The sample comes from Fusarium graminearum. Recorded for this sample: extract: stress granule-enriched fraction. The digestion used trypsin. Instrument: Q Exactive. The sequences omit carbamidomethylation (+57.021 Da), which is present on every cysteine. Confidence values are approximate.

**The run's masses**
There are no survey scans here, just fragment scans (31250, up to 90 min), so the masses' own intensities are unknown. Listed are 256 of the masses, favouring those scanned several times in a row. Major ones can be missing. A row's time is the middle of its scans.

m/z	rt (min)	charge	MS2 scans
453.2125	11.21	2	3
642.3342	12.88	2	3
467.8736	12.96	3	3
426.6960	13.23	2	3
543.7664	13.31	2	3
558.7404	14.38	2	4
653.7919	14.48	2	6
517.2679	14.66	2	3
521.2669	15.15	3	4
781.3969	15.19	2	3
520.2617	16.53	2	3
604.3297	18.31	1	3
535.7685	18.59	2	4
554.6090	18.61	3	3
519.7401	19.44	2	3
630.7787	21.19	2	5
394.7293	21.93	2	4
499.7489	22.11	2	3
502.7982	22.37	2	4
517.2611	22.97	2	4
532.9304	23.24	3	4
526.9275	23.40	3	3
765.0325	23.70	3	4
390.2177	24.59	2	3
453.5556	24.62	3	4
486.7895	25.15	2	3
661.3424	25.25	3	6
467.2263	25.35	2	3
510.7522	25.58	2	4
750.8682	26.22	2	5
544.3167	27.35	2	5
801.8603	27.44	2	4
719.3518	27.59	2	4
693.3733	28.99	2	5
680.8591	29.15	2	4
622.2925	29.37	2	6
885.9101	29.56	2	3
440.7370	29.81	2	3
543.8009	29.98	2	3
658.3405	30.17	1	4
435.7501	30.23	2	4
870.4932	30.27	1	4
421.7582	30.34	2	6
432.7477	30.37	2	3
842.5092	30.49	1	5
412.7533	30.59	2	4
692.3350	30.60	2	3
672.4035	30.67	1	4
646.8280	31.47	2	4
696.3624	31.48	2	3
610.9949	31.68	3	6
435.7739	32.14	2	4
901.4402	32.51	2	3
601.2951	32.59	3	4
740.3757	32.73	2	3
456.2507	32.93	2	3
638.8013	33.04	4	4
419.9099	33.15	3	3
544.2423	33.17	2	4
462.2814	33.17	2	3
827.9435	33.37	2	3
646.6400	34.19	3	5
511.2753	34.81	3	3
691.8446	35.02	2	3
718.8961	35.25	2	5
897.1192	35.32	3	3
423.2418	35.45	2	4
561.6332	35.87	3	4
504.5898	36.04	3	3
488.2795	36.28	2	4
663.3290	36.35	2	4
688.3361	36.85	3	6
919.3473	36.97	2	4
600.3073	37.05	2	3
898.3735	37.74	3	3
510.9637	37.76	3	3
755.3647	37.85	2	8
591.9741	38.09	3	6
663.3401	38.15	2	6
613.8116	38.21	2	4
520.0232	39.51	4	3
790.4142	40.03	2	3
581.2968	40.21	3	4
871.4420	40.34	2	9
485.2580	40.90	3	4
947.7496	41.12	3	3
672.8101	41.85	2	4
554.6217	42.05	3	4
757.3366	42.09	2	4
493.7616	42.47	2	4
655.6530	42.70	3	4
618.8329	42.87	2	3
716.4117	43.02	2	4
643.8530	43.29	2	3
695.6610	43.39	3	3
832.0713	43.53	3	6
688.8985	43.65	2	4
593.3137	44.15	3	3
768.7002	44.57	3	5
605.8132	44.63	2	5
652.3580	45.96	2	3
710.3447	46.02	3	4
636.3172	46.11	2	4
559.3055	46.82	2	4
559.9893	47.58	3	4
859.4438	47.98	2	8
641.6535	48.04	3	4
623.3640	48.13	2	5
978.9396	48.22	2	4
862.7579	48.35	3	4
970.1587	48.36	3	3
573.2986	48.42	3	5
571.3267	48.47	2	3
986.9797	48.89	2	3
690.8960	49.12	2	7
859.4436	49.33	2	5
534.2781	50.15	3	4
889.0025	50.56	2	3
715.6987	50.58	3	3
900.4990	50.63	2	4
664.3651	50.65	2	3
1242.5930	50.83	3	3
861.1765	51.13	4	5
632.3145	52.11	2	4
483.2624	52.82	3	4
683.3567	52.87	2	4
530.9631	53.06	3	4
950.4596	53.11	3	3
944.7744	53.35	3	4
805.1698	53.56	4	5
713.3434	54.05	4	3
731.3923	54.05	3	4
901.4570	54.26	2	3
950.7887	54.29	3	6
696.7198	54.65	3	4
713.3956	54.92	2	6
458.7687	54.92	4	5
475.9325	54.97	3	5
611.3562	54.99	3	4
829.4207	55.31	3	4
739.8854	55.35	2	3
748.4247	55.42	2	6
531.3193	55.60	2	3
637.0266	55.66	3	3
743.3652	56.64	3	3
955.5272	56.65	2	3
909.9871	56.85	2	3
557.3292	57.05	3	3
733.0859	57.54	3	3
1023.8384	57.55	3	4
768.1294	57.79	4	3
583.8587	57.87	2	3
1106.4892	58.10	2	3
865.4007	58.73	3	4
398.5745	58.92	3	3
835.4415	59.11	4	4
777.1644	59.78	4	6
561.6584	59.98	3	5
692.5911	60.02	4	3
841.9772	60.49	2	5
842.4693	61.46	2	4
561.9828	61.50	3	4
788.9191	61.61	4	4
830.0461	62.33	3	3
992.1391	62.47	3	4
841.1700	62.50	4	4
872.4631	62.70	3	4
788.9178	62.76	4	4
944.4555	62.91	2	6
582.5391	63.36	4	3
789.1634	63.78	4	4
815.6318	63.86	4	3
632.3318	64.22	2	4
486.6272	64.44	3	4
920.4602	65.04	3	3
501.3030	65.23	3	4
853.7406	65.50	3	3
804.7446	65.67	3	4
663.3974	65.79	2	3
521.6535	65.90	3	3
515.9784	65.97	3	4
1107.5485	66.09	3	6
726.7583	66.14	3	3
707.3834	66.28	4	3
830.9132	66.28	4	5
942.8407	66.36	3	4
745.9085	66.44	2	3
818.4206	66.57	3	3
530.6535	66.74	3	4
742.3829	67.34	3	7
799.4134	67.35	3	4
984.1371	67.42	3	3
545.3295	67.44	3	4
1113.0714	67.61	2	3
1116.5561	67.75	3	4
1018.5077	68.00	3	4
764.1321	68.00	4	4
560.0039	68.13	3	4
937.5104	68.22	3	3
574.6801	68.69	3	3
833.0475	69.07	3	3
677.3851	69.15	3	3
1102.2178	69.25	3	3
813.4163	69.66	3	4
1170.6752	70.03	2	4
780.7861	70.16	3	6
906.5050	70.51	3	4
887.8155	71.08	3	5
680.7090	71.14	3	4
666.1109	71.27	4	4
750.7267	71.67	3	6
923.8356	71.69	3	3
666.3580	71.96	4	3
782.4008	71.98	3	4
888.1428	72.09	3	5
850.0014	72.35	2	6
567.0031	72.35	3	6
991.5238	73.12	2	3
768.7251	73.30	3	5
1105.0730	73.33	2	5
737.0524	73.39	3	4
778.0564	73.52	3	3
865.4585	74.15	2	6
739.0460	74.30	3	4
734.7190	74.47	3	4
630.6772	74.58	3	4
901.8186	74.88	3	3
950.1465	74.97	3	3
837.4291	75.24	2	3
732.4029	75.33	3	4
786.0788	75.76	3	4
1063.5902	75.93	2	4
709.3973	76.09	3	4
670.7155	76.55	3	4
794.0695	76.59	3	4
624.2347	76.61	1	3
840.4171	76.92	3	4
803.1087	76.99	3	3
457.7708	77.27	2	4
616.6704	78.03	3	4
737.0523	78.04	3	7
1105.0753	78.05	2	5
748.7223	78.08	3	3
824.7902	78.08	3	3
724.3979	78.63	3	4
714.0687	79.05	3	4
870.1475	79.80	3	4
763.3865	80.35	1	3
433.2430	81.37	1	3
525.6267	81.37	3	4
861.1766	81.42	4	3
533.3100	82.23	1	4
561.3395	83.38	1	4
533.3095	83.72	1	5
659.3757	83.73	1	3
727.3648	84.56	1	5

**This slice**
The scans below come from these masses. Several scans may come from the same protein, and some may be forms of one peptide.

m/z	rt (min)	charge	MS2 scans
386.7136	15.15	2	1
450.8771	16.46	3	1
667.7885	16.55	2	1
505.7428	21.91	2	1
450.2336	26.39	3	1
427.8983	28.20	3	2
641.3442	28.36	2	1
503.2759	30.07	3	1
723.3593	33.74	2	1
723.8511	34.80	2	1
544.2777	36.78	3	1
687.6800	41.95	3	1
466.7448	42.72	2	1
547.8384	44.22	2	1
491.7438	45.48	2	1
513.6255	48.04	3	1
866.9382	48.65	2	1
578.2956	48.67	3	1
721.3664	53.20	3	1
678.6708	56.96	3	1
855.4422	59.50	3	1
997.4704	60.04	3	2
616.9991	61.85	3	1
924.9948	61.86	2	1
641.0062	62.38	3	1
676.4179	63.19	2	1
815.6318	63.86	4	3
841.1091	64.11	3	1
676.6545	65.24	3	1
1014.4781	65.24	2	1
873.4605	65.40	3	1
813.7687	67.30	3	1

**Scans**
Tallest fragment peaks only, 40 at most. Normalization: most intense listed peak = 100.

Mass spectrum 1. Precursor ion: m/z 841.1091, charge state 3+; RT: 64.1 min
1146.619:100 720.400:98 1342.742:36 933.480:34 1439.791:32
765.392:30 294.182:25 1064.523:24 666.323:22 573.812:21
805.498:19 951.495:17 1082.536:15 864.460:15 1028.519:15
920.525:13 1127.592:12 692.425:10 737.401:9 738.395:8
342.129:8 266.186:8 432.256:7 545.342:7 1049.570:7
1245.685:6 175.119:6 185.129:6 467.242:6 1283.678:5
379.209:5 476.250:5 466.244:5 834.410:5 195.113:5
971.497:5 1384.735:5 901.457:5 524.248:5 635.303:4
Candidates:
1) LQHSAEVVSMPPVPEDLFLSAVR, confident, 99%
From: Uncharacterized protein (FUG_LOCUS18743, A0A4U9EYJ6, Gibberella zeae)
Interpreted peaks: {"1146.619": "y10", "720.400": "y13²⁺", "1342.742": "y12", "933.480": "b9-H2O", "1439.791": "y13", "765.392": "b7", "294.182": "int. PPV", "1064.523": "b10-H2O", "666.323": "b6", "573.812": "y10²⁺", "805.498": "y7", "951.495": "b9", "1082.536": "b10", "864.460": "b8", "920.525": "y8", "737.401": "a7", "342.129": "int. PED", "432.256": "y4", "545.342": "y5", "1049.570": "y9", "1245.685": "y11", "175.119": "y1", "467.242": "b9-H2O²⁺", "379.209": "b3", "476.250": "b9²⁺", "466.244": "b4", "195.113": "int. PP", "635.303": "int. PPVPED"}

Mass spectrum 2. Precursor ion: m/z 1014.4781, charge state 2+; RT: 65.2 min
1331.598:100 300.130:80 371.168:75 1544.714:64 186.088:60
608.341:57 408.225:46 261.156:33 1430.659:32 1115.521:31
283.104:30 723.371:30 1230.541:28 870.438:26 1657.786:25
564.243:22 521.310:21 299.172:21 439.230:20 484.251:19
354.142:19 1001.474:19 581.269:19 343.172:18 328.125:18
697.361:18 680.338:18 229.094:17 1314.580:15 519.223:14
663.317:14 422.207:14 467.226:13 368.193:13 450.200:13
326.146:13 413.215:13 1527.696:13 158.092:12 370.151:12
Candidates:
1) ANNALNVTDNMFDSLFNK, confident, 99%
From: Histone H1 (MDCFG202_LOCUS117516, A0A8H3JQF0, Gibberella zeae)
Interpreted peaks: {"1331.598": "y11", "300.130": "b3", "371.168": "b4", "1544.714": "y13", "186.088": "b2", "608.341": "y5", "408.225": "y3", "261.156": "y2", "1430.659": "y12", "1115.521": "y9", "283.104": "b3-NH3", "723.371": "y6", "1230.541": "y10", "870.438": "y7", "1657.786": "y14", "521.310": "y4", "299.172": "int. NAL", "484.251": "b5", "354.142": "b4-NH3", "1001.474": "y8", "581.269": "b6-NH3", "343.172": "a4", "697.361": "b7", "680.338": "b7-NH3", "229.094": "int. NN", "1314.580": "y11-NH3", "467.226": "b5-NH3", "413.215": "int. NNAL", "158.092": "a2"}

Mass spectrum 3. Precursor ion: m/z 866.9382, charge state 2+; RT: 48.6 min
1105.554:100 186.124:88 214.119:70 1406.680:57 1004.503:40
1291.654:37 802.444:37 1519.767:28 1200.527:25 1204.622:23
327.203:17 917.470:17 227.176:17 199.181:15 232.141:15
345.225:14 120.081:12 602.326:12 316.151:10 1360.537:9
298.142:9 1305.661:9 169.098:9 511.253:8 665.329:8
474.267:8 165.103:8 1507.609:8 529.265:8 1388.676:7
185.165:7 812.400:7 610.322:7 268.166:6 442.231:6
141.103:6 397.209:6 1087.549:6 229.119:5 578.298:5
Candidates:
1) NVIDSVTSDSIQELGR, confident, 99%
From: Uncharacterized protein (FUG_LOCUS18743, A0A4U9EYJ6, Gibberella zeae)
Interpreted peaks: {"1105.554": "y10", "186.124": "a2", "214.119": "b2", "1406.680": "y13", "1004.503": "y9", "1291.654": "y12", "802.444": "y7", "1519.767": "y14", "1204.622": "y11", "327.203": "b3", "917.470": "y8", "232.141": "y2", "345.225": "y3", "602.326": "y5", "316.151": "int. IDS", "298.142": "int. IDS-H2O", "511.253": "b5-H2O", "474.267": "y4", "529.265": "b5", "610.322": "b6-H2O", "442.231": "b4", "1087.549": "y10-H2O", "229.119": "int. ID"}

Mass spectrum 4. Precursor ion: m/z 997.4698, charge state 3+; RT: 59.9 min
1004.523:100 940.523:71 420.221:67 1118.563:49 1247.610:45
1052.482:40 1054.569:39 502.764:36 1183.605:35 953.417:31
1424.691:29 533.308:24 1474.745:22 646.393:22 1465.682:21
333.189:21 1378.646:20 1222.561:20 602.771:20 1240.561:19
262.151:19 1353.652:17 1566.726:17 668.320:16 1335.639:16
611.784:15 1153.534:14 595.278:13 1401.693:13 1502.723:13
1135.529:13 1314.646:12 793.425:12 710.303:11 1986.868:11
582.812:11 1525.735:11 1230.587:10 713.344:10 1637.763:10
Candidates: no reliable match

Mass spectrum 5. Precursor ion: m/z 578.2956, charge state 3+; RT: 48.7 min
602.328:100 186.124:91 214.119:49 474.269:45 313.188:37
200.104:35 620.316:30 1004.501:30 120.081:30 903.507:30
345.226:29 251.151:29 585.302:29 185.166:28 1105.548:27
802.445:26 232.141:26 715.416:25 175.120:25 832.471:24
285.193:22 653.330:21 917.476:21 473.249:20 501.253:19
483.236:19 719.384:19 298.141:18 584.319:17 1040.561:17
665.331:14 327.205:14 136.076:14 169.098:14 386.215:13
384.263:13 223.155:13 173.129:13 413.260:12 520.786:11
Same neutral mass as scan 3, in a different charge state and at about the same time. The peaks in common include scan 3's y2, y3, y4, y5, y7, y8, y9 and y10.
Candidates:
1) NVIDSVTSDSIQELGR, confident, 99%
From: Uncharacterized protein (FUG_LOCUS18743, A0A4U9EYJ6, Gibberella zeae)
Interpreted peaks: {"602.328": "y5", "186.124": "a2", "214.119": "b2", "474.269": "y4", "1004.501": "y9", "345.226": "y3", "585.302": "y5-NH3", "1105.548": "y10", "802.445": "y7", "232.141": "y2", "715.416": "y6", "175.120": "y1", "917.476": "y8", "584.319": "y5-H2O", "327.205": "b3"}
Looks chimeric with: HLYSLNANDEIHALVFSPNR, charge 4, m/z 578.30; its peaks: b2 251.151, y3 386.215, y4 473.249, y5 620.316, y6 719.384, y7 832.471, y8 903.507, y9 1040.561

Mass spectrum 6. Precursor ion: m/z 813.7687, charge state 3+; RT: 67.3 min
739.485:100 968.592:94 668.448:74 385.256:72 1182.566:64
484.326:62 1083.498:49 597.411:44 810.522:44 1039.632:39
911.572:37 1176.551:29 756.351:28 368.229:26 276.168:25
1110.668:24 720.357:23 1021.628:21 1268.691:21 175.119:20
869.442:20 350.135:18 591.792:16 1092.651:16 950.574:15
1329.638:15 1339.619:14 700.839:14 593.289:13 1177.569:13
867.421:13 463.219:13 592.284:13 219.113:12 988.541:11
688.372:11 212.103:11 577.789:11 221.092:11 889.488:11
Candidates:
1) YGELKEFSEVFAAGTAAALVPIR, confident, 99%
From: Uncharacterized protein (FUG_LOCUS18743, A0A4U9EYJ6, Gibberella zeae)
Interpreted peaks: {"739.485": "y7", "968.592": "y10", "668.448": "y6", "385.256": "y3", "1182.566": "b10", "484.326": "y4", "1083.498": "b9", "597.411": "y5", "810.522": "y8", "1039.632": "y11", "911.572": "y9", "756.351": "b14-NH3²⁺", "368.229": "y3-NH3", "1110.668": "y12", "720.357": "b6", "1021.628": "y11-H2O", "175.119": "y1", "350.135": "b3", "591.792": "b10²⁺", "1092.651": "y12-H2O", "950.574": "y10-H2O", "1329.638": "b11", "700.839": "b12²⁺", "867.421": "b7", "463.219": "b4", "219.113": "int. FA", "221.092": "b2"}

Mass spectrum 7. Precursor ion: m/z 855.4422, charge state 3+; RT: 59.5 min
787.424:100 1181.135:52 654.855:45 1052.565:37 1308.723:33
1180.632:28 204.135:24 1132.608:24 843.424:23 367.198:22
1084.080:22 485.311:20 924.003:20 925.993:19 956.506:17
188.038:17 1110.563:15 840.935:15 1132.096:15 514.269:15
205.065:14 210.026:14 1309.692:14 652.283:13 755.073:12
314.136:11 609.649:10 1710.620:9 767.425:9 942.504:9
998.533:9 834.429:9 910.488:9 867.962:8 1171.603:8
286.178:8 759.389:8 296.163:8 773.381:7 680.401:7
Candidates:
1) GM(ox)PPTTIGISGLDPLRDEAIFYGK, probable, 90%
From: Alpha/beta hydrolase fold-3 domain-containing protein (FUG_LOCUS114711, A0A2H3G5E6, Gibberella zeae)
Interpreted peaks: {"787.424": "y22³⁺", "1181.135": "y22²⁺+i", "654.855": "y11²⁺", "1180.632": "y22²⁺", "204.135": "y2", "367.198": "y3", "925.993": "y17²⁺", "840.935": "y15²⁺", "1132.096": "y21²⁺", "514.269": "y4", "205.065": "b2", "755.073": "y21³⁺", "296.163": "int. PPT"}

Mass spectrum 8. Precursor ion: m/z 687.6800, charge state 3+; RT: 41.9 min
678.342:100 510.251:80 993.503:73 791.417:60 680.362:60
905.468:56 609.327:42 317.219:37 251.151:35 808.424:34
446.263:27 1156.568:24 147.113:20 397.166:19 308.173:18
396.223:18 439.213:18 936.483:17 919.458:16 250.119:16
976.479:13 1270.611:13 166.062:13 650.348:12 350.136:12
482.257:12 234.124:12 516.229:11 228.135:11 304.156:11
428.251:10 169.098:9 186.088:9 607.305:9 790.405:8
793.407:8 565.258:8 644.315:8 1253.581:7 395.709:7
Candidates:
1) IHGMAPALNYGQQAYEGLK, confident, 99%
From: Uncharacterized protein (FUG_LOCUS18743, A0A4U9EYJ6, Gibberella zeae)
Interpreted peaks: {"678.342": "b7", "510.251": "b5", "993.503": "y9", "680.362": "y6", "905.468": "b9", "609.327": "y5", "317.219": "y3", "251.151": "b2", "808.424": "y7", "446.263": "y4", "1156.568": "y10", "147.113": "y1", "397.166": "int. HGMA", "308.173": "b3", "396.223": "int. PALN", "439.213": "b4", "936.483": "y8", "919.458": "y8-NH3", "976.479": "y9-NH3", "1270.611": "y11", "650.348": "a7", "350.136": "int. YEG", "482.257": "a5", "228.135": "int. LN", "304.156": "b6²⁺", "428.251": "y4-H2O", "169.098": "int. AP", "186.088": "int. GQ", "607.305": "b6", "790.405": "y7-H2O", "1253.581": "y11-NH3", "395.709": "y7-H2O²⁺"}

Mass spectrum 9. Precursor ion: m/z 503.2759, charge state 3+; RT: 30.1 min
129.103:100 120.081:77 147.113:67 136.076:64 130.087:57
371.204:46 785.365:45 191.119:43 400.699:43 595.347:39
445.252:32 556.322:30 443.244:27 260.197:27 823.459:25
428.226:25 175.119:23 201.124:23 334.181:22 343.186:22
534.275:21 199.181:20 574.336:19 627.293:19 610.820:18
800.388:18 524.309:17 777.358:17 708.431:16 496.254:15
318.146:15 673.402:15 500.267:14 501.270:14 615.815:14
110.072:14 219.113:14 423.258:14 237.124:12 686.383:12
Candidates:
1) RVDGKEDIATYIK, confident, 99%
From: Uncharacterized protein (FUG_LOCUS18743, A0A4U9EYJ6, Gibberella zeae)
Interpreted peaks: {"129.103": "y1-H2O", "147.113": "y1", "136.076": "Imm-Y", "130.087": "y1-NH3", "371.204": "b3", "400.699": "b7²⁺", "595.347": "y5", "556.322": "b5", "260.197": "y2", "823.459": "y7", "428.226": "b4", "334.181": "b6-H2O²⁺", "343.186": "b6²⁺", "534.275": "b10-H2O²⁺", "800.388": "b7", "524.309": "y4", "708.431": "y6", "615.815": "b11-H2O²⁺", "423.258": "y3"}

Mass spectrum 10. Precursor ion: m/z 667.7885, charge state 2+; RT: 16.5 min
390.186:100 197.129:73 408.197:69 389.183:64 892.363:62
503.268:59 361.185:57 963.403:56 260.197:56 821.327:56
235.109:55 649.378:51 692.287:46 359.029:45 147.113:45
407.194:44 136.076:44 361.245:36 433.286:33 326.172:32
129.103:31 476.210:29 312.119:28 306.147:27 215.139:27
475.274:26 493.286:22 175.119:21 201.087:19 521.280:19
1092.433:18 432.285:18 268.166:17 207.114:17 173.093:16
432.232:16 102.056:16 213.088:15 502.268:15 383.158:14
Candidates: no peptide assigned

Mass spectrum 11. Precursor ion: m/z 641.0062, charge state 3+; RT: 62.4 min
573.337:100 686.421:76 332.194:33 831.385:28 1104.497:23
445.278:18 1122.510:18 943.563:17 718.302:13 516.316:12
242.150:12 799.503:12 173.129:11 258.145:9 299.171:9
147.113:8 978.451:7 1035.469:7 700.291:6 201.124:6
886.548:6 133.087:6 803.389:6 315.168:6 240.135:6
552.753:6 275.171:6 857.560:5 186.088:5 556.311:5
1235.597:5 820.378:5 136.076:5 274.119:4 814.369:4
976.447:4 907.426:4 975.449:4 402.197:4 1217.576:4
Candidates:
1) AGSSGDKDLFGSILGALGQK, confident, 99%
From: DUF7721 domain-containing protein (FUG_LOCUS541916, A0A4U9F976, Gibberella zeae)
Interpreted peaks: {"573.337": "y6", "686.421": "y7", "332.194": "y3", "831.385": "b9", "1104.497": "b12-H2O", "445.278": "y4", "1122.510": "b12", "943.563": "y10", "718.302": "b8", "516.316": "y5", "242.150": "int. LGA", "799.503": "y8", "173.129": "int. SI-CO", "258.145": "y2-NH3", "299.171": "int. LGQ", "147.113": "y1", "978.451": "b10", "1035.469": "b11", "700.291": "b8-H2O", "201.124": "int. SI", "803.389": "a9", "315.168": "y3-NH3", "552.753": "b12-H2O²⁺", "275.171": "y2", "186.088": "int. GQ", "556.311": "y6-NH3", "1235.597": "b13", "1217.576": "b13-H2O"}

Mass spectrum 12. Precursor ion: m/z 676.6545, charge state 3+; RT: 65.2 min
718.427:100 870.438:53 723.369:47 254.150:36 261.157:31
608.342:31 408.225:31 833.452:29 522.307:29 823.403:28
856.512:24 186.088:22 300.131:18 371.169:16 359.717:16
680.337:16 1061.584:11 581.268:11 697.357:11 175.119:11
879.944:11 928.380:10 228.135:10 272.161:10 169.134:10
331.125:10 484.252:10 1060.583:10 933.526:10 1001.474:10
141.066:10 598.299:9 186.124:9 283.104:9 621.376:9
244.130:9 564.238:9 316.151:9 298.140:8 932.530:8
The same neutral mass as scan 2, at another charge and at about the same time. Recurring here: that scan's b4, b5, y2, y3, y5, y6, y7 and y8.
Candidates:
1) ANNALNVTDNMFDSLFNK, confident, 99%
From: Histone H1 (MDCFG202_LOCUS117516, A0A8H3JQF0, Gibberella zeae)
Interpreted peaks: {"870.438": "y7", "723.369": "y6", "261.157": "y2", "608.342": "y5", "408.225": "y3", "186.088": "b2", "300.131": "b3", "371.169": "b4", "680.337": "b7-NH3", "581.268": "b6-NH3", "228.135": "int. LN", "331.125": "int. TDN", "484.252": "b5", "1001.474": "y8", "598.299": "b6", "283.104": "b3-NH3", "244.130": "y2-NH3", "316.151": "int. VTD", "298.140": "int. VTD-H2O"}

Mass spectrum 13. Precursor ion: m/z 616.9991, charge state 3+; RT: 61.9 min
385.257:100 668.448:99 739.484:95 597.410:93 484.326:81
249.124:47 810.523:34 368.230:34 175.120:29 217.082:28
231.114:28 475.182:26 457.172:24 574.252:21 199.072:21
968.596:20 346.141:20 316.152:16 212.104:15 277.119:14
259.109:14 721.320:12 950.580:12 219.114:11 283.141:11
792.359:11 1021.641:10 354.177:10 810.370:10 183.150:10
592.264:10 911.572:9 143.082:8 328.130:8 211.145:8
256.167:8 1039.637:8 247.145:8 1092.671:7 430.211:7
Against scan 6, this peptide measures about 590.31 Da lighter. Recurring here: scan 6's y4, y5, y6, y7, y8, y9, y10 and y11. Moved by the same mass: that scan's b7 to 277.119 (b2 here), b10 to 592.264 (b5 here).
Candidates:
1) EFSEVFAAGTAAALVPIR, confident, 99%
From: Uncharacterized protein (FUG_LOCUS18743, A0A4U9EYJ6, Gibberella zeae)
Interpreted peaks: {"385.257": "y3", "668.448": "y6", "739.484": "y7", "597.410": "y5", "484.326": "y4", "249.124": "a2", "810.523": "y8", "368.230": "y3-NH3", "175.120": "y1", "217.082": "int. SE", "475.182": "b4-H2O", "574.252": "b5-H2O", "199.072": "int. SE-H2O", "968.596": "y10", "346.141": "b3-H2O", "316.152": "int. SEV", "277.119": "b2", "259.109": "b2-H2O", "721.320": "b6-H2O", "950.580": "y10-H2O", "219.114": "int. FA", "792.359": "b7-H2O", "810.370": "b7", "183.150": "int. PI-CO", "592.264": "b5", "911.572": "y9", "143.082": "int. AA", "211.145": "int. PI", "256.167": "int. AAL", "1039.637": "y11", "247.145": "int. VF"}

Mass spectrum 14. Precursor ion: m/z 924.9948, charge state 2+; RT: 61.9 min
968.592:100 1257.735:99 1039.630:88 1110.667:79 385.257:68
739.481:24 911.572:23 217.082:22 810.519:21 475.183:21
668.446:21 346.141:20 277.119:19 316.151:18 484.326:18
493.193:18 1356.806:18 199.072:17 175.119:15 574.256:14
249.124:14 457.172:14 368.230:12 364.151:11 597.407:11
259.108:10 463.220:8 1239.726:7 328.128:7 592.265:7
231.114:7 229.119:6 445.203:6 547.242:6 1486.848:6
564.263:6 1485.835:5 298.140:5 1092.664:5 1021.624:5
The same neutral mass as scan 13, in a different charge state and at about the same time. Recurring here: that scan's y4, y5, y6, y7, y8, y9, y10 and y11.
Candidates:
1) EFSEVFAAGTAAALVPIR, confident, 99%
From: Uncharacterized protein (FUG_LOCUS18743, A0A4U9EYJ6, Gibberella zeae)
Interpreted peaks: {"968.592": "y10", "1257.735": "y13", "1039.630": "y11", "1110.667": "y12", "385.257": "y3", "739.481": "y7", "911.572": "y9", "217.082": "int. SE", "810.519": "y8", "475.183": "b4-H2O", "668.446": "y6", "346.141": "b3-H2O", "277.119": "b2", "316.151": "int. SEV", "484.326": "y4", "493.193": "b4", "1356.806": "y14", "199.072": "int. SE-H2O", "175.119": "y1", "574.256": "b5-H2O", "249.124": "a2", "368.230": "y3-NH3", "364.151": "b3", "597.407": "y5", "259.108": "b2-H2O", "463.220": "int. FSEV", "1239.726": "y13-H2O", "592.265": "b5", "229.119": "int. EV", "1486.848": "y15+i", "1485.835": "y15", "298.140": "int. SEV-H2O", "1092.664": "y12-H2O", "1021.624": "y11-H2O"}

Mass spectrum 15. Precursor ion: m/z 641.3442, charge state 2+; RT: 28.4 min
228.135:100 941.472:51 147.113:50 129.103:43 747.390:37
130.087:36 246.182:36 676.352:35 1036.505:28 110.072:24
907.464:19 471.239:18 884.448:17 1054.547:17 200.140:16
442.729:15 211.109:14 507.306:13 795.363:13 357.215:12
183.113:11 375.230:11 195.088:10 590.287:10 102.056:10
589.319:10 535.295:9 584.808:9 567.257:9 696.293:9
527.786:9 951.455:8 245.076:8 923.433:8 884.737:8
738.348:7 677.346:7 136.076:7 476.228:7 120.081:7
Candidates:
1) LNIGHASVDEVK, confident, 99%
From: Alpha/beta hydrolase fold-3 domain-containing protein (FUG_LOCUS114711, A0A2H3G5E6, Gibberella zeae)
Interpreted peaks: {"228.135": "b2", "941.472": "y9", "147.113": "y1", "129.103": "y1-H2O", "747.390": "y7", "130.087": "y1-NH3", "246.182": "y2", "676.352": "y6", "1036.505": "b10", "110.072": "Imm-H", "907.464": "b9", "471.239": "y9²⁺", "884.448": "y8", "1054.547": "y10", "200.140": "a2", "442.729": "y8²⁺", "211.109": "b2-NH3", "507.306": "a5", "357.215": "y3-H2O", "195.088": "int. GH", "102.056": "Imm-E", "589.319": "y5", "535.295": "b5", "584.808": "y11²⁺", "527.786": "y10²⁺", "245.076": "int. DE"}

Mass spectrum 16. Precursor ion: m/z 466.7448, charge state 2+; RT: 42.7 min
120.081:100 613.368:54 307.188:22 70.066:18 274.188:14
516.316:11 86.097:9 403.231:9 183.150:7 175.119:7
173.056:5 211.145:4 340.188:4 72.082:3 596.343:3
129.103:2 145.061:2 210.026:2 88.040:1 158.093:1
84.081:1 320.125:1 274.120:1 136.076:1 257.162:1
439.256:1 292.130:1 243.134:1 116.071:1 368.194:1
Candidates:
1) DGFPLEVR, confident, 99%
From: Alpha/beta hydrolase fold-3 domain-containing protein (FUG_LOCUS114711, A0A2H3G5E6, Gibberella zeae)
Interpreted peaks: {"120.081": "Imm-F", "613.368": "y5", "307.188": "y5²⁺", "70.066": "Imm-P", "274.188": "y2", "516.316": "y4", "86.097": "Imm-L/I", "403.231": "y3", "183.150": "int. PL-CO", "175.119": "y1", "173.056": "b2", "211.145": "int. PL", "340.188": "int. PLE", "72.082": "Imm-V", "596.343": "y5-NH3", "145.061": "a2", "88.040": "a1", "158.093": "y1-NH3", "320.125": "b3", "257.162": "y2-NH3", "439.256": "int. PLEV", "292.130": "a3", "243.134": "int. LE"}

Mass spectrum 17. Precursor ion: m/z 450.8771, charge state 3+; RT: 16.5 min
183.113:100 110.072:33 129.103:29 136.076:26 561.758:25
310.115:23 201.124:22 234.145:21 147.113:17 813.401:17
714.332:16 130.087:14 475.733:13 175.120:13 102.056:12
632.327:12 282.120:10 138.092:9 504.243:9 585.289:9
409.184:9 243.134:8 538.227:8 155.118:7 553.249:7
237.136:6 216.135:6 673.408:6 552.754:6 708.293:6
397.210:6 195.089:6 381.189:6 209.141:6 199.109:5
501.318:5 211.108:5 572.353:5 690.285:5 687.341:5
Candidates:
1) EVN(deam)GHVESTYSK, confident, 99%
From: Uncharacterized protein (FUG_LOCUS18743, A0A4U9EYJ6, Gibberella zeae)
Interpreted peaks: {"110.072": "Imm-H", "129.103": "y1-H2O", "136.076": "Imm-Y", "561.758": "y10²⁺", "310.115": "int. N(deam)GH", "201.124": "a2", "234.145": "y2", "147.113": "y1", "813.401": "y7", "714.332": "y6", "130.087": "y1-NH3", "475.733": "y8²⁺", "102.056": "a1", "504.243": "y9²⁺", "585.289": "y5", "409.184": "int. VN(deam)GH", "538.227": "b5", "553.249": "y10-NH3²⁺", "237.136": "int. HV", "216.135": "y2-H2O", "552.754": "y10-H2O²⁺", "397.210": "y3", "195.089": "int. GH", "209.141": "int. HV-CO", "199.109": "y3²⁺", "211.108": "b2-H2O"}

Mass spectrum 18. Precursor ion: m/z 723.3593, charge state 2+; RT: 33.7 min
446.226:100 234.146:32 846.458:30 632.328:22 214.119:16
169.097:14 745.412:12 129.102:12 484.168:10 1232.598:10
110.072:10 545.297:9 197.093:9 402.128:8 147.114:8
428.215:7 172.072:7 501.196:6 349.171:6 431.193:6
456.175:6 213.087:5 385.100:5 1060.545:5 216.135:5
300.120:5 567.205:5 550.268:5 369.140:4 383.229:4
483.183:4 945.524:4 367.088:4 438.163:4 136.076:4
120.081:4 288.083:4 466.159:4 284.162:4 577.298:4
Candidates:
1) VNGDDVTLSVPDSK, confident, 99%
From: Uncharacterized protein (FUG_LOCUS18743, A0A4U9EYJ6, Gibberella zeae)
Interpreted peaks: {"446.226": "y4", "234.146": "y2", "846.458": "y8", "632.328": "y6", "214.119": "b2", "745.412": "y7", "129.102": "y1-H2O", "484.168": "b5-NH3", "1232.598": "y12", "545.297": "y5", "197.093": "b2-NH3", "402.128": "int. NGDD", "147.114": "y1", "428.215": "y4-H2O", "172.072": "int. NG", "501.196": "b5", "349.171": "y3", "213.087": "int. PD", "216.135": "y2-H2O", "300.120": "int. PDS", "369.140": "b4-NH3", "483.183": "b5-H2O", "945.524": "y9", "288.083": "int. GDD", "284.162": "int. SVP"}

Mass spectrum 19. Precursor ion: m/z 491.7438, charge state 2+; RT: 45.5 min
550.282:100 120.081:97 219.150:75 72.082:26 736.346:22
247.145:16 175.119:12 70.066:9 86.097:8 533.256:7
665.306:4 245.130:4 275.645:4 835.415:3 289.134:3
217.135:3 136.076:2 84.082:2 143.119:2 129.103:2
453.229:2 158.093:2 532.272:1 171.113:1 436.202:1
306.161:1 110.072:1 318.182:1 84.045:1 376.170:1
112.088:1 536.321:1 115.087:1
Candidates:
1) FVADPFMR, confident, 99%
From: Uncharacterized protein (FUG_LOCUS18743, A0A4U9EYJ6, Gibberella zeae)
Interpreted peaks: {"550.282": "y4", "120.081": "Imm-F", "219.150": "a2", "72.082": "Imm-V", "736.346": "y6", "247.145": "b2", "175.119": "y1", "70.066": "Imm-P", "533.256": "y4-NH3", "665.306": "y5", "245.130": "int. PF", "275.645": "y4²⁺", "835.415": "y7", "289.134": "y2-NH3", "217.135": "int. PF-CO", "143.119": "int. VA-CO", "453.229": "y3", "158.093": "y1-NH3", "532.272": "y4-H2O", "171.113": "int. VA", "436.202": "y3-NH3", "306.161": "y2", "318.182": "b3", "376.170": "int. PFM", "112.088": "Imm-R-NH3"}

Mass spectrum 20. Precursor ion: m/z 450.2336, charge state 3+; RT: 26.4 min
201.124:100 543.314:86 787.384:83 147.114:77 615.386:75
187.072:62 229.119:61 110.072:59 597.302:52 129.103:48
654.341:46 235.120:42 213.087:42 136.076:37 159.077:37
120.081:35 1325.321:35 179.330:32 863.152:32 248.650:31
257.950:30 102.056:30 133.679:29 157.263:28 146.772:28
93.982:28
Candidates: none found

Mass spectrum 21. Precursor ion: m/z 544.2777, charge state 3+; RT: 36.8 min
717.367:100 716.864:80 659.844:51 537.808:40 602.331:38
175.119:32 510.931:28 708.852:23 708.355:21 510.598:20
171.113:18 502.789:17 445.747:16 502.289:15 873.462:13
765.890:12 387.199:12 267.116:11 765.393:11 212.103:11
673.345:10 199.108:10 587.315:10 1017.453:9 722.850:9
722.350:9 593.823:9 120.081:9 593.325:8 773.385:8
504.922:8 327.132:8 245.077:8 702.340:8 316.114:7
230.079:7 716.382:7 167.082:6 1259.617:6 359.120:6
Candidates:
1) TPNDEAITVFRPDR, confident, 99%
From: Uncharacterized protein (FUG_LOCUS18743, A0A4U9EYJ6, Gibberella zeae)
Interpreted peaks: {"717.367": "y12²⁺+i", "716.864": "y12²⁺", "659.844": "y11²⁺", "537.808": "y9²⁺", "602.331": "y10²⁺", "175.119": "y1", "510.931": "y13³⁺+i", "708.852": "y12-NH3²⁺+i", "708.355": "y12-NH3²⁺", "510.598": "y13³⁺", "171.113": "a2", "502.789": "y8²⁺+i", "445.747": "y7²⁺", "502.289": "y8²⁺", "873.462": "y7-NH3", "765.890": "y13²⁺+i", "387.199": "y3", "765.393": "y13²⁺", "212.103": "int. PN", "673.345": "y5-NH3", "199.108": "b2", "593.823": "y10-H2O²⁺+i", "120.081": "Imm-F", "593.325": "y10-H2O²⁺", "327.132": "int. PND", "245.077": "int. DE", "316.114": "int. DEA", "230.079": "int. ND", "359.120": "int. NDE"}

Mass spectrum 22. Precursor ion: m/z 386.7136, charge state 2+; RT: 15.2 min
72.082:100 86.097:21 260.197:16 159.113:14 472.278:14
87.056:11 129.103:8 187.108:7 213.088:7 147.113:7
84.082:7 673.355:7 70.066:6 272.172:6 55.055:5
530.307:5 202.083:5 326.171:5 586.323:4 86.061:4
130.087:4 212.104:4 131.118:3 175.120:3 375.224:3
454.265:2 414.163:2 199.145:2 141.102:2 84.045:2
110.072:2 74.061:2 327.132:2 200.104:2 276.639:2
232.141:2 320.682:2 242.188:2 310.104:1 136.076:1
Candidates:
1) VSNPDLK, confident, 99%
From: Alpha/beta hydrolase fold-3 domain-containing protein (FUG_LOCUS114711, A0A2H3G5E6, Gibberella zeae)
Interpreted peaks: {"72.082": "Imm-V", "86.097": "Imm-L/I", "260.197": "y2", "159.113": "a2", "472.278": "y4", "87.056": "Imm-N", "129.103": "y1-H2O", "187.108": "b2", "213.088": "int. PD", "147.113": "y1", "84.082": "Imm-K-NH3", "673.355": "y6", "70.066": "Imm-P", "202.083": "int. SN", "326.171": "int. PDL", "586.323": "y5", "130.087": "y1-NH3", "212.104": "int. NP", "375.224": "y3", "454.265": "y4-H2O", "414.163": "int. SNPD", "327.132": "int. NPD", "242.188": "y2-H2O"}

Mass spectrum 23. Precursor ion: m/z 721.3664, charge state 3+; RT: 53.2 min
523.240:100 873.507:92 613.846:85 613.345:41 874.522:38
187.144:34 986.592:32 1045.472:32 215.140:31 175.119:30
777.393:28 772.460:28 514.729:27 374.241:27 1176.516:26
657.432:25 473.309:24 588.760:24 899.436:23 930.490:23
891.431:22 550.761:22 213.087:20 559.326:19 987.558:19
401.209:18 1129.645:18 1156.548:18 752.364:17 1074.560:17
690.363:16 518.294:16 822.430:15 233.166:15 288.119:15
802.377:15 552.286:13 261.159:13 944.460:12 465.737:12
Candidates:
1) KASGHASYQDMITDAIVNLK, probable, 90%
From: Histone H1 (MDCFG202_LOCUS117516, A0A8H3JQF0, Gibberella zeae)
Interpreted peaks: {"523.240": "b10²⁺", "873.507": "y8", "187.144": "int. IT-CO", "986.592": "y9", "1045.472": "b10", "215.140": "int. IT", "772.460": "y7", "514.729": "b10-NH3²⁺", "374.241": "y3", "1176.516": "b11", "657.432": "y6", "473.309": "y4", "588.760": "b11²⁺", "288.119": "int. TDA", "552.286": "b6"}

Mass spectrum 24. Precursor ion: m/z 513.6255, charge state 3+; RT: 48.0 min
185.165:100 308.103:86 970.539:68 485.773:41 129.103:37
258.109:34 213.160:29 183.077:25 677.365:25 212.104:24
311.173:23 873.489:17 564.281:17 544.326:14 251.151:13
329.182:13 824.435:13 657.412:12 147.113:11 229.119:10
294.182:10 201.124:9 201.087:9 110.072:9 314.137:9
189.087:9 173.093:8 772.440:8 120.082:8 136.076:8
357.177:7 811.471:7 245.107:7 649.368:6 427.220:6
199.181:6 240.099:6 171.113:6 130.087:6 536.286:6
Candidates:
1) LVEAGVPTDIHLFK, confident, 99%
From: Alpha/beta hydrolase fold-3 domain-containing protein (FUG_LOCUS114711, A0A2H3G5E6, Gibberella zeae)
Interpreted peaks: {"185.165": "a2", "970.539": "y8", "485.773": "y8²⁺", "129.103": "y1-H2O", "258.109": "int. EAG", "213.160": "b2", "183.077": "int. EA-H2O", "677.365": "int. PTDIHL", "873.489": "y7", "564.281": "int. PTDIH", "544.326": "y4", "251.151": "int. IH", "657.412": "y5", "147.113": "y1", "229.119": "int. VE", "294.182": "y2", "201.124": "int. VE-CO", "201.087": "int. EA", "110.072": "Imm-H", "314.137": "int. PTD", "173.093": "int. EA-CO", "772.440": "y6", "120.082": "Imm-F", "357.177": "int. VEAG", "427.220": "int. PTDI", "240.099": "int. EAG-H2O", "130.087": "y1-NH3"}

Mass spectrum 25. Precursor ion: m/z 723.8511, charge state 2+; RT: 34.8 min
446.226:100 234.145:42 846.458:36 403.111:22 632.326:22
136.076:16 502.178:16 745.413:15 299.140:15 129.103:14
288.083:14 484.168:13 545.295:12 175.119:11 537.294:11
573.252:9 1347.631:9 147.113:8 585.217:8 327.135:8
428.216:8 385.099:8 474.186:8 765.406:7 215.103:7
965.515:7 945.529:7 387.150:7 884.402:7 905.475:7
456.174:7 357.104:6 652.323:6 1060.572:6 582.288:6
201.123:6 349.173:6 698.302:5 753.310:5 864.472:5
Compared with scan 18, this peptide measures about 0.98 Da heavier. The peaks in common include scan 18's y2, y3, y4, y5, y6, y7, y8 and y9. Moved by the same mass: scan 18's b2 to 215.103, b5 to 502.178.
Candidates:
1) VN(deam)GDDVTLSVPDSK, confident, 99%
From: Uncharacterized protein (FUG_LOCUS18743, A0A4U9EYJ6, Gibberella zeae)
Interpreted peaks: {"446.226": "y4", "234.145": "y2", "846.458": "y8", "403.111": "int. N(deam)GDD", "632.326": "y6", "502.178": "b5", "745.413": "y7", "129.103": "y1-H2O", "288.083": "int. N(deam)GD", "484.168": "b5-H2O", "545.295": "y5", "1347.631": "y13", "147.113": "y1", "428.216": "y4-H2O", "474.186": "a5", "215.103": "b2", "945.529": "y9", "387.150": "b4", "884.402": "b9-H2O", "201.123": "int. VT", "349.173": "y3"}

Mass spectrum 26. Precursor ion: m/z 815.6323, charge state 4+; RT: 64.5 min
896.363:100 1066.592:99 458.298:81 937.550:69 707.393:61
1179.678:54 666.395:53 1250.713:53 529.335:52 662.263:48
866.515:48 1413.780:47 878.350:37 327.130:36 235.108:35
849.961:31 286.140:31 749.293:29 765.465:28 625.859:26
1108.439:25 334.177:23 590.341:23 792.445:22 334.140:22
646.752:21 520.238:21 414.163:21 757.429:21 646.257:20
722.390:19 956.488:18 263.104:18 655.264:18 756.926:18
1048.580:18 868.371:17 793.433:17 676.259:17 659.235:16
Candidates: no peptide assigned

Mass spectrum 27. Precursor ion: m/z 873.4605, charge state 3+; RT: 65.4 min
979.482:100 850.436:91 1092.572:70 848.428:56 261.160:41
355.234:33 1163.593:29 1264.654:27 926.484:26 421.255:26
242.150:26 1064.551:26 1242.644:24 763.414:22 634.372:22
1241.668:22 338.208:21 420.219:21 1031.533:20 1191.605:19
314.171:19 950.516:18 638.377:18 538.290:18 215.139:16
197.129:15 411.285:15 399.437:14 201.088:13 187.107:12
Candidates: unidentified

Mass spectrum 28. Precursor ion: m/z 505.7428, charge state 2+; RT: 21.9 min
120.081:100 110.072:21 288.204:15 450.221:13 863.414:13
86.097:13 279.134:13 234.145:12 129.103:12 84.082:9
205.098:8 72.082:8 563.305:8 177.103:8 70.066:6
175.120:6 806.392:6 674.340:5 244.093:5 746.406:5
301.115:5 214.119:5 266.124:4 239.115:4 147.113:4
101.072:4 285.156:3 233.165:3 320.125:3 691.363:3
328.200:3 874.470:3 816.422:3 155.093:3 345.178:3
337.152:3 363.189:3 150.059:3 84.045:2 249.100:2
Candidates:
1) FGDQLSESK, confident, 99%
From: Alpha/beta hydrolase fold-3 domain-containing protein (FUG_LOCUS114711, A0A2H3G5E6, Gibberella zeae)
Interpreted peaks: {"120.081": "Imm-F", "450.221": "y4", "863.414": "y8", "86.097": "Imm-L/I", "234.145": "y2", "129.103": "y1-H2O", "84.082": "Imm-K-NH3", "205.098": "b2", "563.305": "y5", "177.103": "a2", "806.392": "y7", "674.340": "y6-NH3", "244.093": "int. DQ", "301.115": "int. GDQ", "147.113": "y1", "101.072": "Imm-Q", "320.125": "b3", "691.363": "y6", "345.178": "y3-H2O", "363.189": "y3", "84.045": "Imm-E-H2O"}

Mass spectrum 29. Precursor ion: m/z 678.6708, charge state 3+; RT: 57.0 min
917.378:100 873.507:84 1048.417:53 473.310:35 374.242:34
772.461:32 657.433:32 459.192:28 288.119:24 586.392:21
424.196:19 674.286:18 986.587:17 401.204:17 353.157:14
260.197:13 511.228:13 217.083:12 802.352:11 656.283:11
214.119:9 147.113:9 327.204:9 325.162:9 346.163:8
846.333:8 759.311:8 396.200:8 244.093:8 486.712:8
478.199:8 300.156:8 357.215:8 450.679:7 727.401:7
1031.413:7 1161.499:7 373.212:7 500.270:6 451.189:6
Compared with scan 23, this peptide measures about 128.09 Da lighter. Recurring here: scan 23's y3, y4, y6, y7, y8 and y9. Shifted by that mass, divided by the ion's charge: that scan's b6 to 424.196 (b5 here), b10 to 917.378 (b9 here), b10²⁺ to 459.192 (b9²⁺ here), b11 to 1048.417 (b10 here).
Candidates:
1) ASGHASYQDMITDAIVNLK, confident, 99%
From: Histone H1 (MDCFG202_LOCUS117516, A0A8H3JQF0, Gibberella zeae)
Interpreted peaks: {"917.378": "b9", "873.507": "y8", "1048.417": "b10", "473.310": "y4", "374.242": "y3", "772.461": "y7", "657.433": "y6", "459.192": "b9²⁺", "288.119": "int. TDA", "586.392": "y5", "424.196": "b5", "674.286": "b7", "986.587": "y9", "401.204": "int. ITDA", "353.157": "b4", "260.197": "y2", "511.228": "b6", "217.083": "int. TD", "802.352": "b8", "656.283": "b7-H2O", "214.119": "int. VN", "147.113": "y1", "327.204": "int. IVN", "325.162": "a4", "396.200": "a5", "244.093": "int. QD", "300.156": "int. DAI", "357.215": "y3-NH3", "450.679": "b9-NH3²⁺", "1161.499": "b11"}

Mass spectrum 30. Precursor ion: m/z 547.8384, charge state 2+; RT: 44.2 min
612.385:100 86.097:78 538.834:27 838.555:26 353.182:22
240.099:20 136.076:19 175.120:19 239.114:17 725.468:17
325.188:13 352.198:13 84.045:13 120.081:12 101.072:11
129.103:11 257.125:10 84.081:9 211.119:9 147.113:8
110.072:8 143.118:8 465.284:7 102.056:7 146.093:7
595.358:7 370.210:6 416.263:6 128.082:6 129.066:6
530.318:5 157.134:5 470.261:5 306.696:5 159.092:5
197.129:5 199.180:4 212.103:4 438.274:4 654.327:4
Candidates:
1) QQLIPVLQR, confident, 99%
From: Importin N-terminal domain-containing protein (FUG_LOCUS251678, A0A2H3GW45, Gibberella zeae)
Interpreted peaks: {"612.385": "y5", "86.097": "Imm-L/I", "538.834": "p-H2O²⁺", "838.555": "y7", "353.182": "b3-NH3", "240.099": "b2-NH3", "175.120": "y1", "239.114": "b2-H2O", "725.468": "y6", "352.198": "b3-H2O", "84.045": "Imm-Q-NH3", "101.072": "a1", "257.125": "b2", "465.284": "b4-H2O", "595.358": "y5-NH3", "370.210": "b3", "416.263": "y3", "306.696": "y5²⁺", "197.129": "int. PV", "438.274": "int. PVLQ"}

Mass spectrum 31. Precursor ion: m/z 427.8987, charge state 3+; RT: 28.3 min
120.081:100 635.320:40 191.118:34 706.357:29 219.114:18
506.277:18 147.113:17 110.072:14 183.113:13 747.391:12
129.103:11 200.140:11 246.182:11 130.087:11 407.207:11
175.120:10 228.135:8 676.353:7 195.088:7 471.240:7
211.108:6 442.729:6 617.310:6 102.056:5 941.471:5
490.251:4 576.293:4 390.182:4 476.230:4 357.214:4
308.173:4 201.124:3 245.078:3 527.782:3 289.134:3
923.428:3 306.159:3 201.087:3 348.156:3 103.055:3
Same neutral mass as scan 15, in a different charge state and at about the same time. The peaks in common include that scan's y1, y2, y6, y7, y8²⁺, y9, y9²⁺ and y10²⁺.
Candidates:
1) LNIGHASVDEVK, confident, 99%
From: Alpha/beta hydrolase fold-3 domain-containing protein (FUG_LOCUS114711, A0A2H3G5E6, Gibberella zeae)
Interpreted peaks: {"147.113": "y1", "110.072": "Imm-H", "747.391": "y7", "129.103": "y1-H2O", "200.140": "a2", "246.182": "y2", "130.087": "y1-NH3", "228.135": "b2", "676.353": "y6", "471.240": "y9²⁺", "211.108": "b2-NH3", "442.729": "y8²⁺", "102.056": "Imm-E", "941.471": "y9", "490.251": "y4", "576.293": "y11-NH3²⁺", "357.214": "y3-H2O", "308.173": "int. IGH", "527.782": "y10²⁺"}

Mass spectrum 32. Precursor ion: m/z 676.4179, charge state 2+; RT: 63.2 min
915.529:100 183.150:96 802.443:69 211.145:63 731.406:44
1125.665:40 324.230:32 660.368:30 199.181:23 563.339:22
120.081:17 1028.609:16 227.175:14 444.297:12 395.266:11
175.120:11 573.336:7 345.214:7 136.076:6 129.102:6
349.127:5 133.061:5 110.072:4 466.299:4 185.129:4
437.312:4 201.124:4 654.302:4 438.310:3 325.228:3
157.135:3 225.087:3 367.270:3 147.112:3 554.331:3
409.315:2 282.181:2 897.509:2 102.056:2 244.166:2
Candidates:
1) LLPILAASEGLVR, confident, 99%
From: Importin N-terminal domain-containing protein (FUG_LOCUS251678, A0A2H3GW45, Gibberella zeae)
Interpreted peaks: {"915.529": "y9", "183.150": "int. LP-CO", "802.443": "y8", "211.145": "int. LP", "731.406": "y7", "1125.665": "y11", "324.230": "b3", "660.368": "y6", "199.181": "a2", "563.339": "y11²⁺", "1028.609": "y10", "227.175": "b2", "444.297": "y4", "395.266": "int. PILA", "175.120": "y1", "573.336": "y5", "185.129": "int. LA", "437.312": "b4", "157.135": "int. LA-CO", "554.331": "y11-H2O²⁺", "897.509": "y9-H2O", "102.056": "Imm-E"}

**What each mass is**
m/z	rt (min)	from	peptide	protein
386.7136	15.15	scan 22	VSNPDLK	Alpha/beta hydrolase fold-3 domain-containing protein (A0A2H3G5E6)
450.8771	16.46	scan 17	EVN(deam)GHVESTYSK	Uncharacterized protein (A0A4U9EYJ6)
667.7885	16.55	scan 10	unlabelled	-
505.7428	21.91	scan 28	FGDQLSESK	Alpha/beta hydrolase fold-3 domain-containing protein (A0A2H3G5E6)
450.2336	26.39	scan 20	unlabelled	-
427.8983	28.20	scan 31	LNIGHASVDEVK	Alpha/beta hydrolase fold-3 domain-containing protein (A0A2H3G5E6)
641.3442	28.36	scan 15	LNIGHASVDEVK	Alpha/beta hydrolase fold-3 domain-containing protein (A0A2H3G5E6)
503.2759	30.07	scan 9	RVDGKEDIATYIK	Uncharacterized protein (A0A4U9EYJ6)
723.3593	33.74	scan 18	VNGDDVTLSVPDSK	Uncharacterized protein (A0A4U9EYJ6)
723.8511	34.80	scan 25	VN(deam)GDDVTLSVPDSK	Uncharacterized protein (A0A4U9EYJ6)
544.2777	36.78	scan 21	TPNDEAITVFRPDR	Uncharacterized protein (A0A4U9EYJ6)
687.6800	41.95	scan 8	IHGMAPALNYGQQAYEGLK	Uncharacterized protein (A0A4U9EYJ6)
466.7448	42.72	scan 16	DGFPLEVR	Alpha/beta hydrolase fold-3 domain-containing protein (A0A2H3G5E6)
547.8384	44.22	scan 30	QQLIPVLQR	Importin N-terminal domain-containing protein (A0A2H3GW45)
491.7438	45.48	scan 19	FVADPFMR	Uncharacterized protein (A0A4U9EYJ6)
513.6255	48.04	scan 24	LVEAGVPTDIHLFK	Alpha/beta hydrolase fold-3 domain-containing protein (A0A2H3G5E6)
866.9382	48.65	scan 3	NVIDSVTSDSIQELGR	Uncharacterized protein (A0A4U9EYJ6)
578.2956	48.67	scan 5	NVIDSVTSDSIQELGR	Uncharacterized protein (A0A4U9EYJ6)
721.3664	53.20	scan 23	KASGHASYQDMITDAIVNLK	Histone H1 (A0A8H3JQF0)
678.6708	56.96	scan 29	ASGHASYQDMITDAIVNLK	Histone H1 (A0A8H3JQF0)
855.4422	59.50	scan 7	GM(ox)PPTTIGISGLDPLRDEAIFYGK	Alpha/beta hydrolase fold-3 domain-containing protein (A0A2H3G5E6)
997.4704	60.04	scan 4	unlabelled	-
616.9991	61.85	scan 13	EFSEVFAAGTAAALVPIR	Uncharacterized protein (A0A4U9EYJ6)
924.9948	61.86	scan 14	EFSEVFAAGTAAALVPIR	Uncharacterized protein (A0A4U9EYJ6)
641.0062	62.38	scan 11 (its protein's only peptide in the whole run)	AGSSGDKDLFGSILGALGQK	DUF7721 domain-containing protein (A0A4U9F976) (rests on one peptide)
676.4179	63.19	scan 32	LLPILAASEGLVR	Importin N-terminal domain-containing protein (A0A2H3GW45)
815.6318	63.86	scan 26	unlabelled	-
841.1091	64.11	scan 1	LQHSAEVVSMPPVPEDLFLSAVR	Uncharacterized protein (A0A4U9EYJ6)
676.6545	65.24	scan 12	ANNALNVTDNMFDSLFNK	Histone H1 (A0A8H3JQF0)
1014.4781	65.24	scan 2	ANNALNVTDNMFDSLFNK	Histone H1 (A0A8H3JQF0)
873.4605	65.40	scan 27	unlabelled	-
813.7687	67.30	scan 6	YGELKEFSEVFAAGTAAALVPIR	Uncharacterized protein (A0A4U9EYJ6)

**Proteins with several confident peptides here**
- Scans 1, 3, 5, 6, 8, 9, 13, 14, 17, 18, 19, 21 and 25: 10 peptides of Uncharacterized protein (FUG_LOCUS18743, A0A4U9EYJ6, Gibberella zeae). These scans cover residues 950-961, 971-997, 1001-1014, 1019-1041, 1166-1195, 1208-1230 and 1235-1247 of its 1307 residues.
- Scans 2, 12, 23 and 29: 3 peptides of Histone H1 (MDCFG202_LOCUS117516, A0A8H3JQF0, Gibberella zeae). These scans cover residues 11-30 and 46-63 of its 240 residues.
- Scans 7, 15, 16, 22, 24, 28 and 31: 6 peptides of Alpha/beta hydrolase fold-3 domain-containing protein (FUG_LOCUS114711, A0A2H3G5E6, Gibberella zeae). These scans cover residues 68-75, 248-254, 258-293, 295-308 and 317-325 of its 353 residues.
- Scans 30 and 32: 2 peptides of Importin N-terminal domain-containing protein (FUG_LOCUS251678, A0A2H3GW45, Gibberella zeae). These scans cover residues 96-117 of its 1066 residues.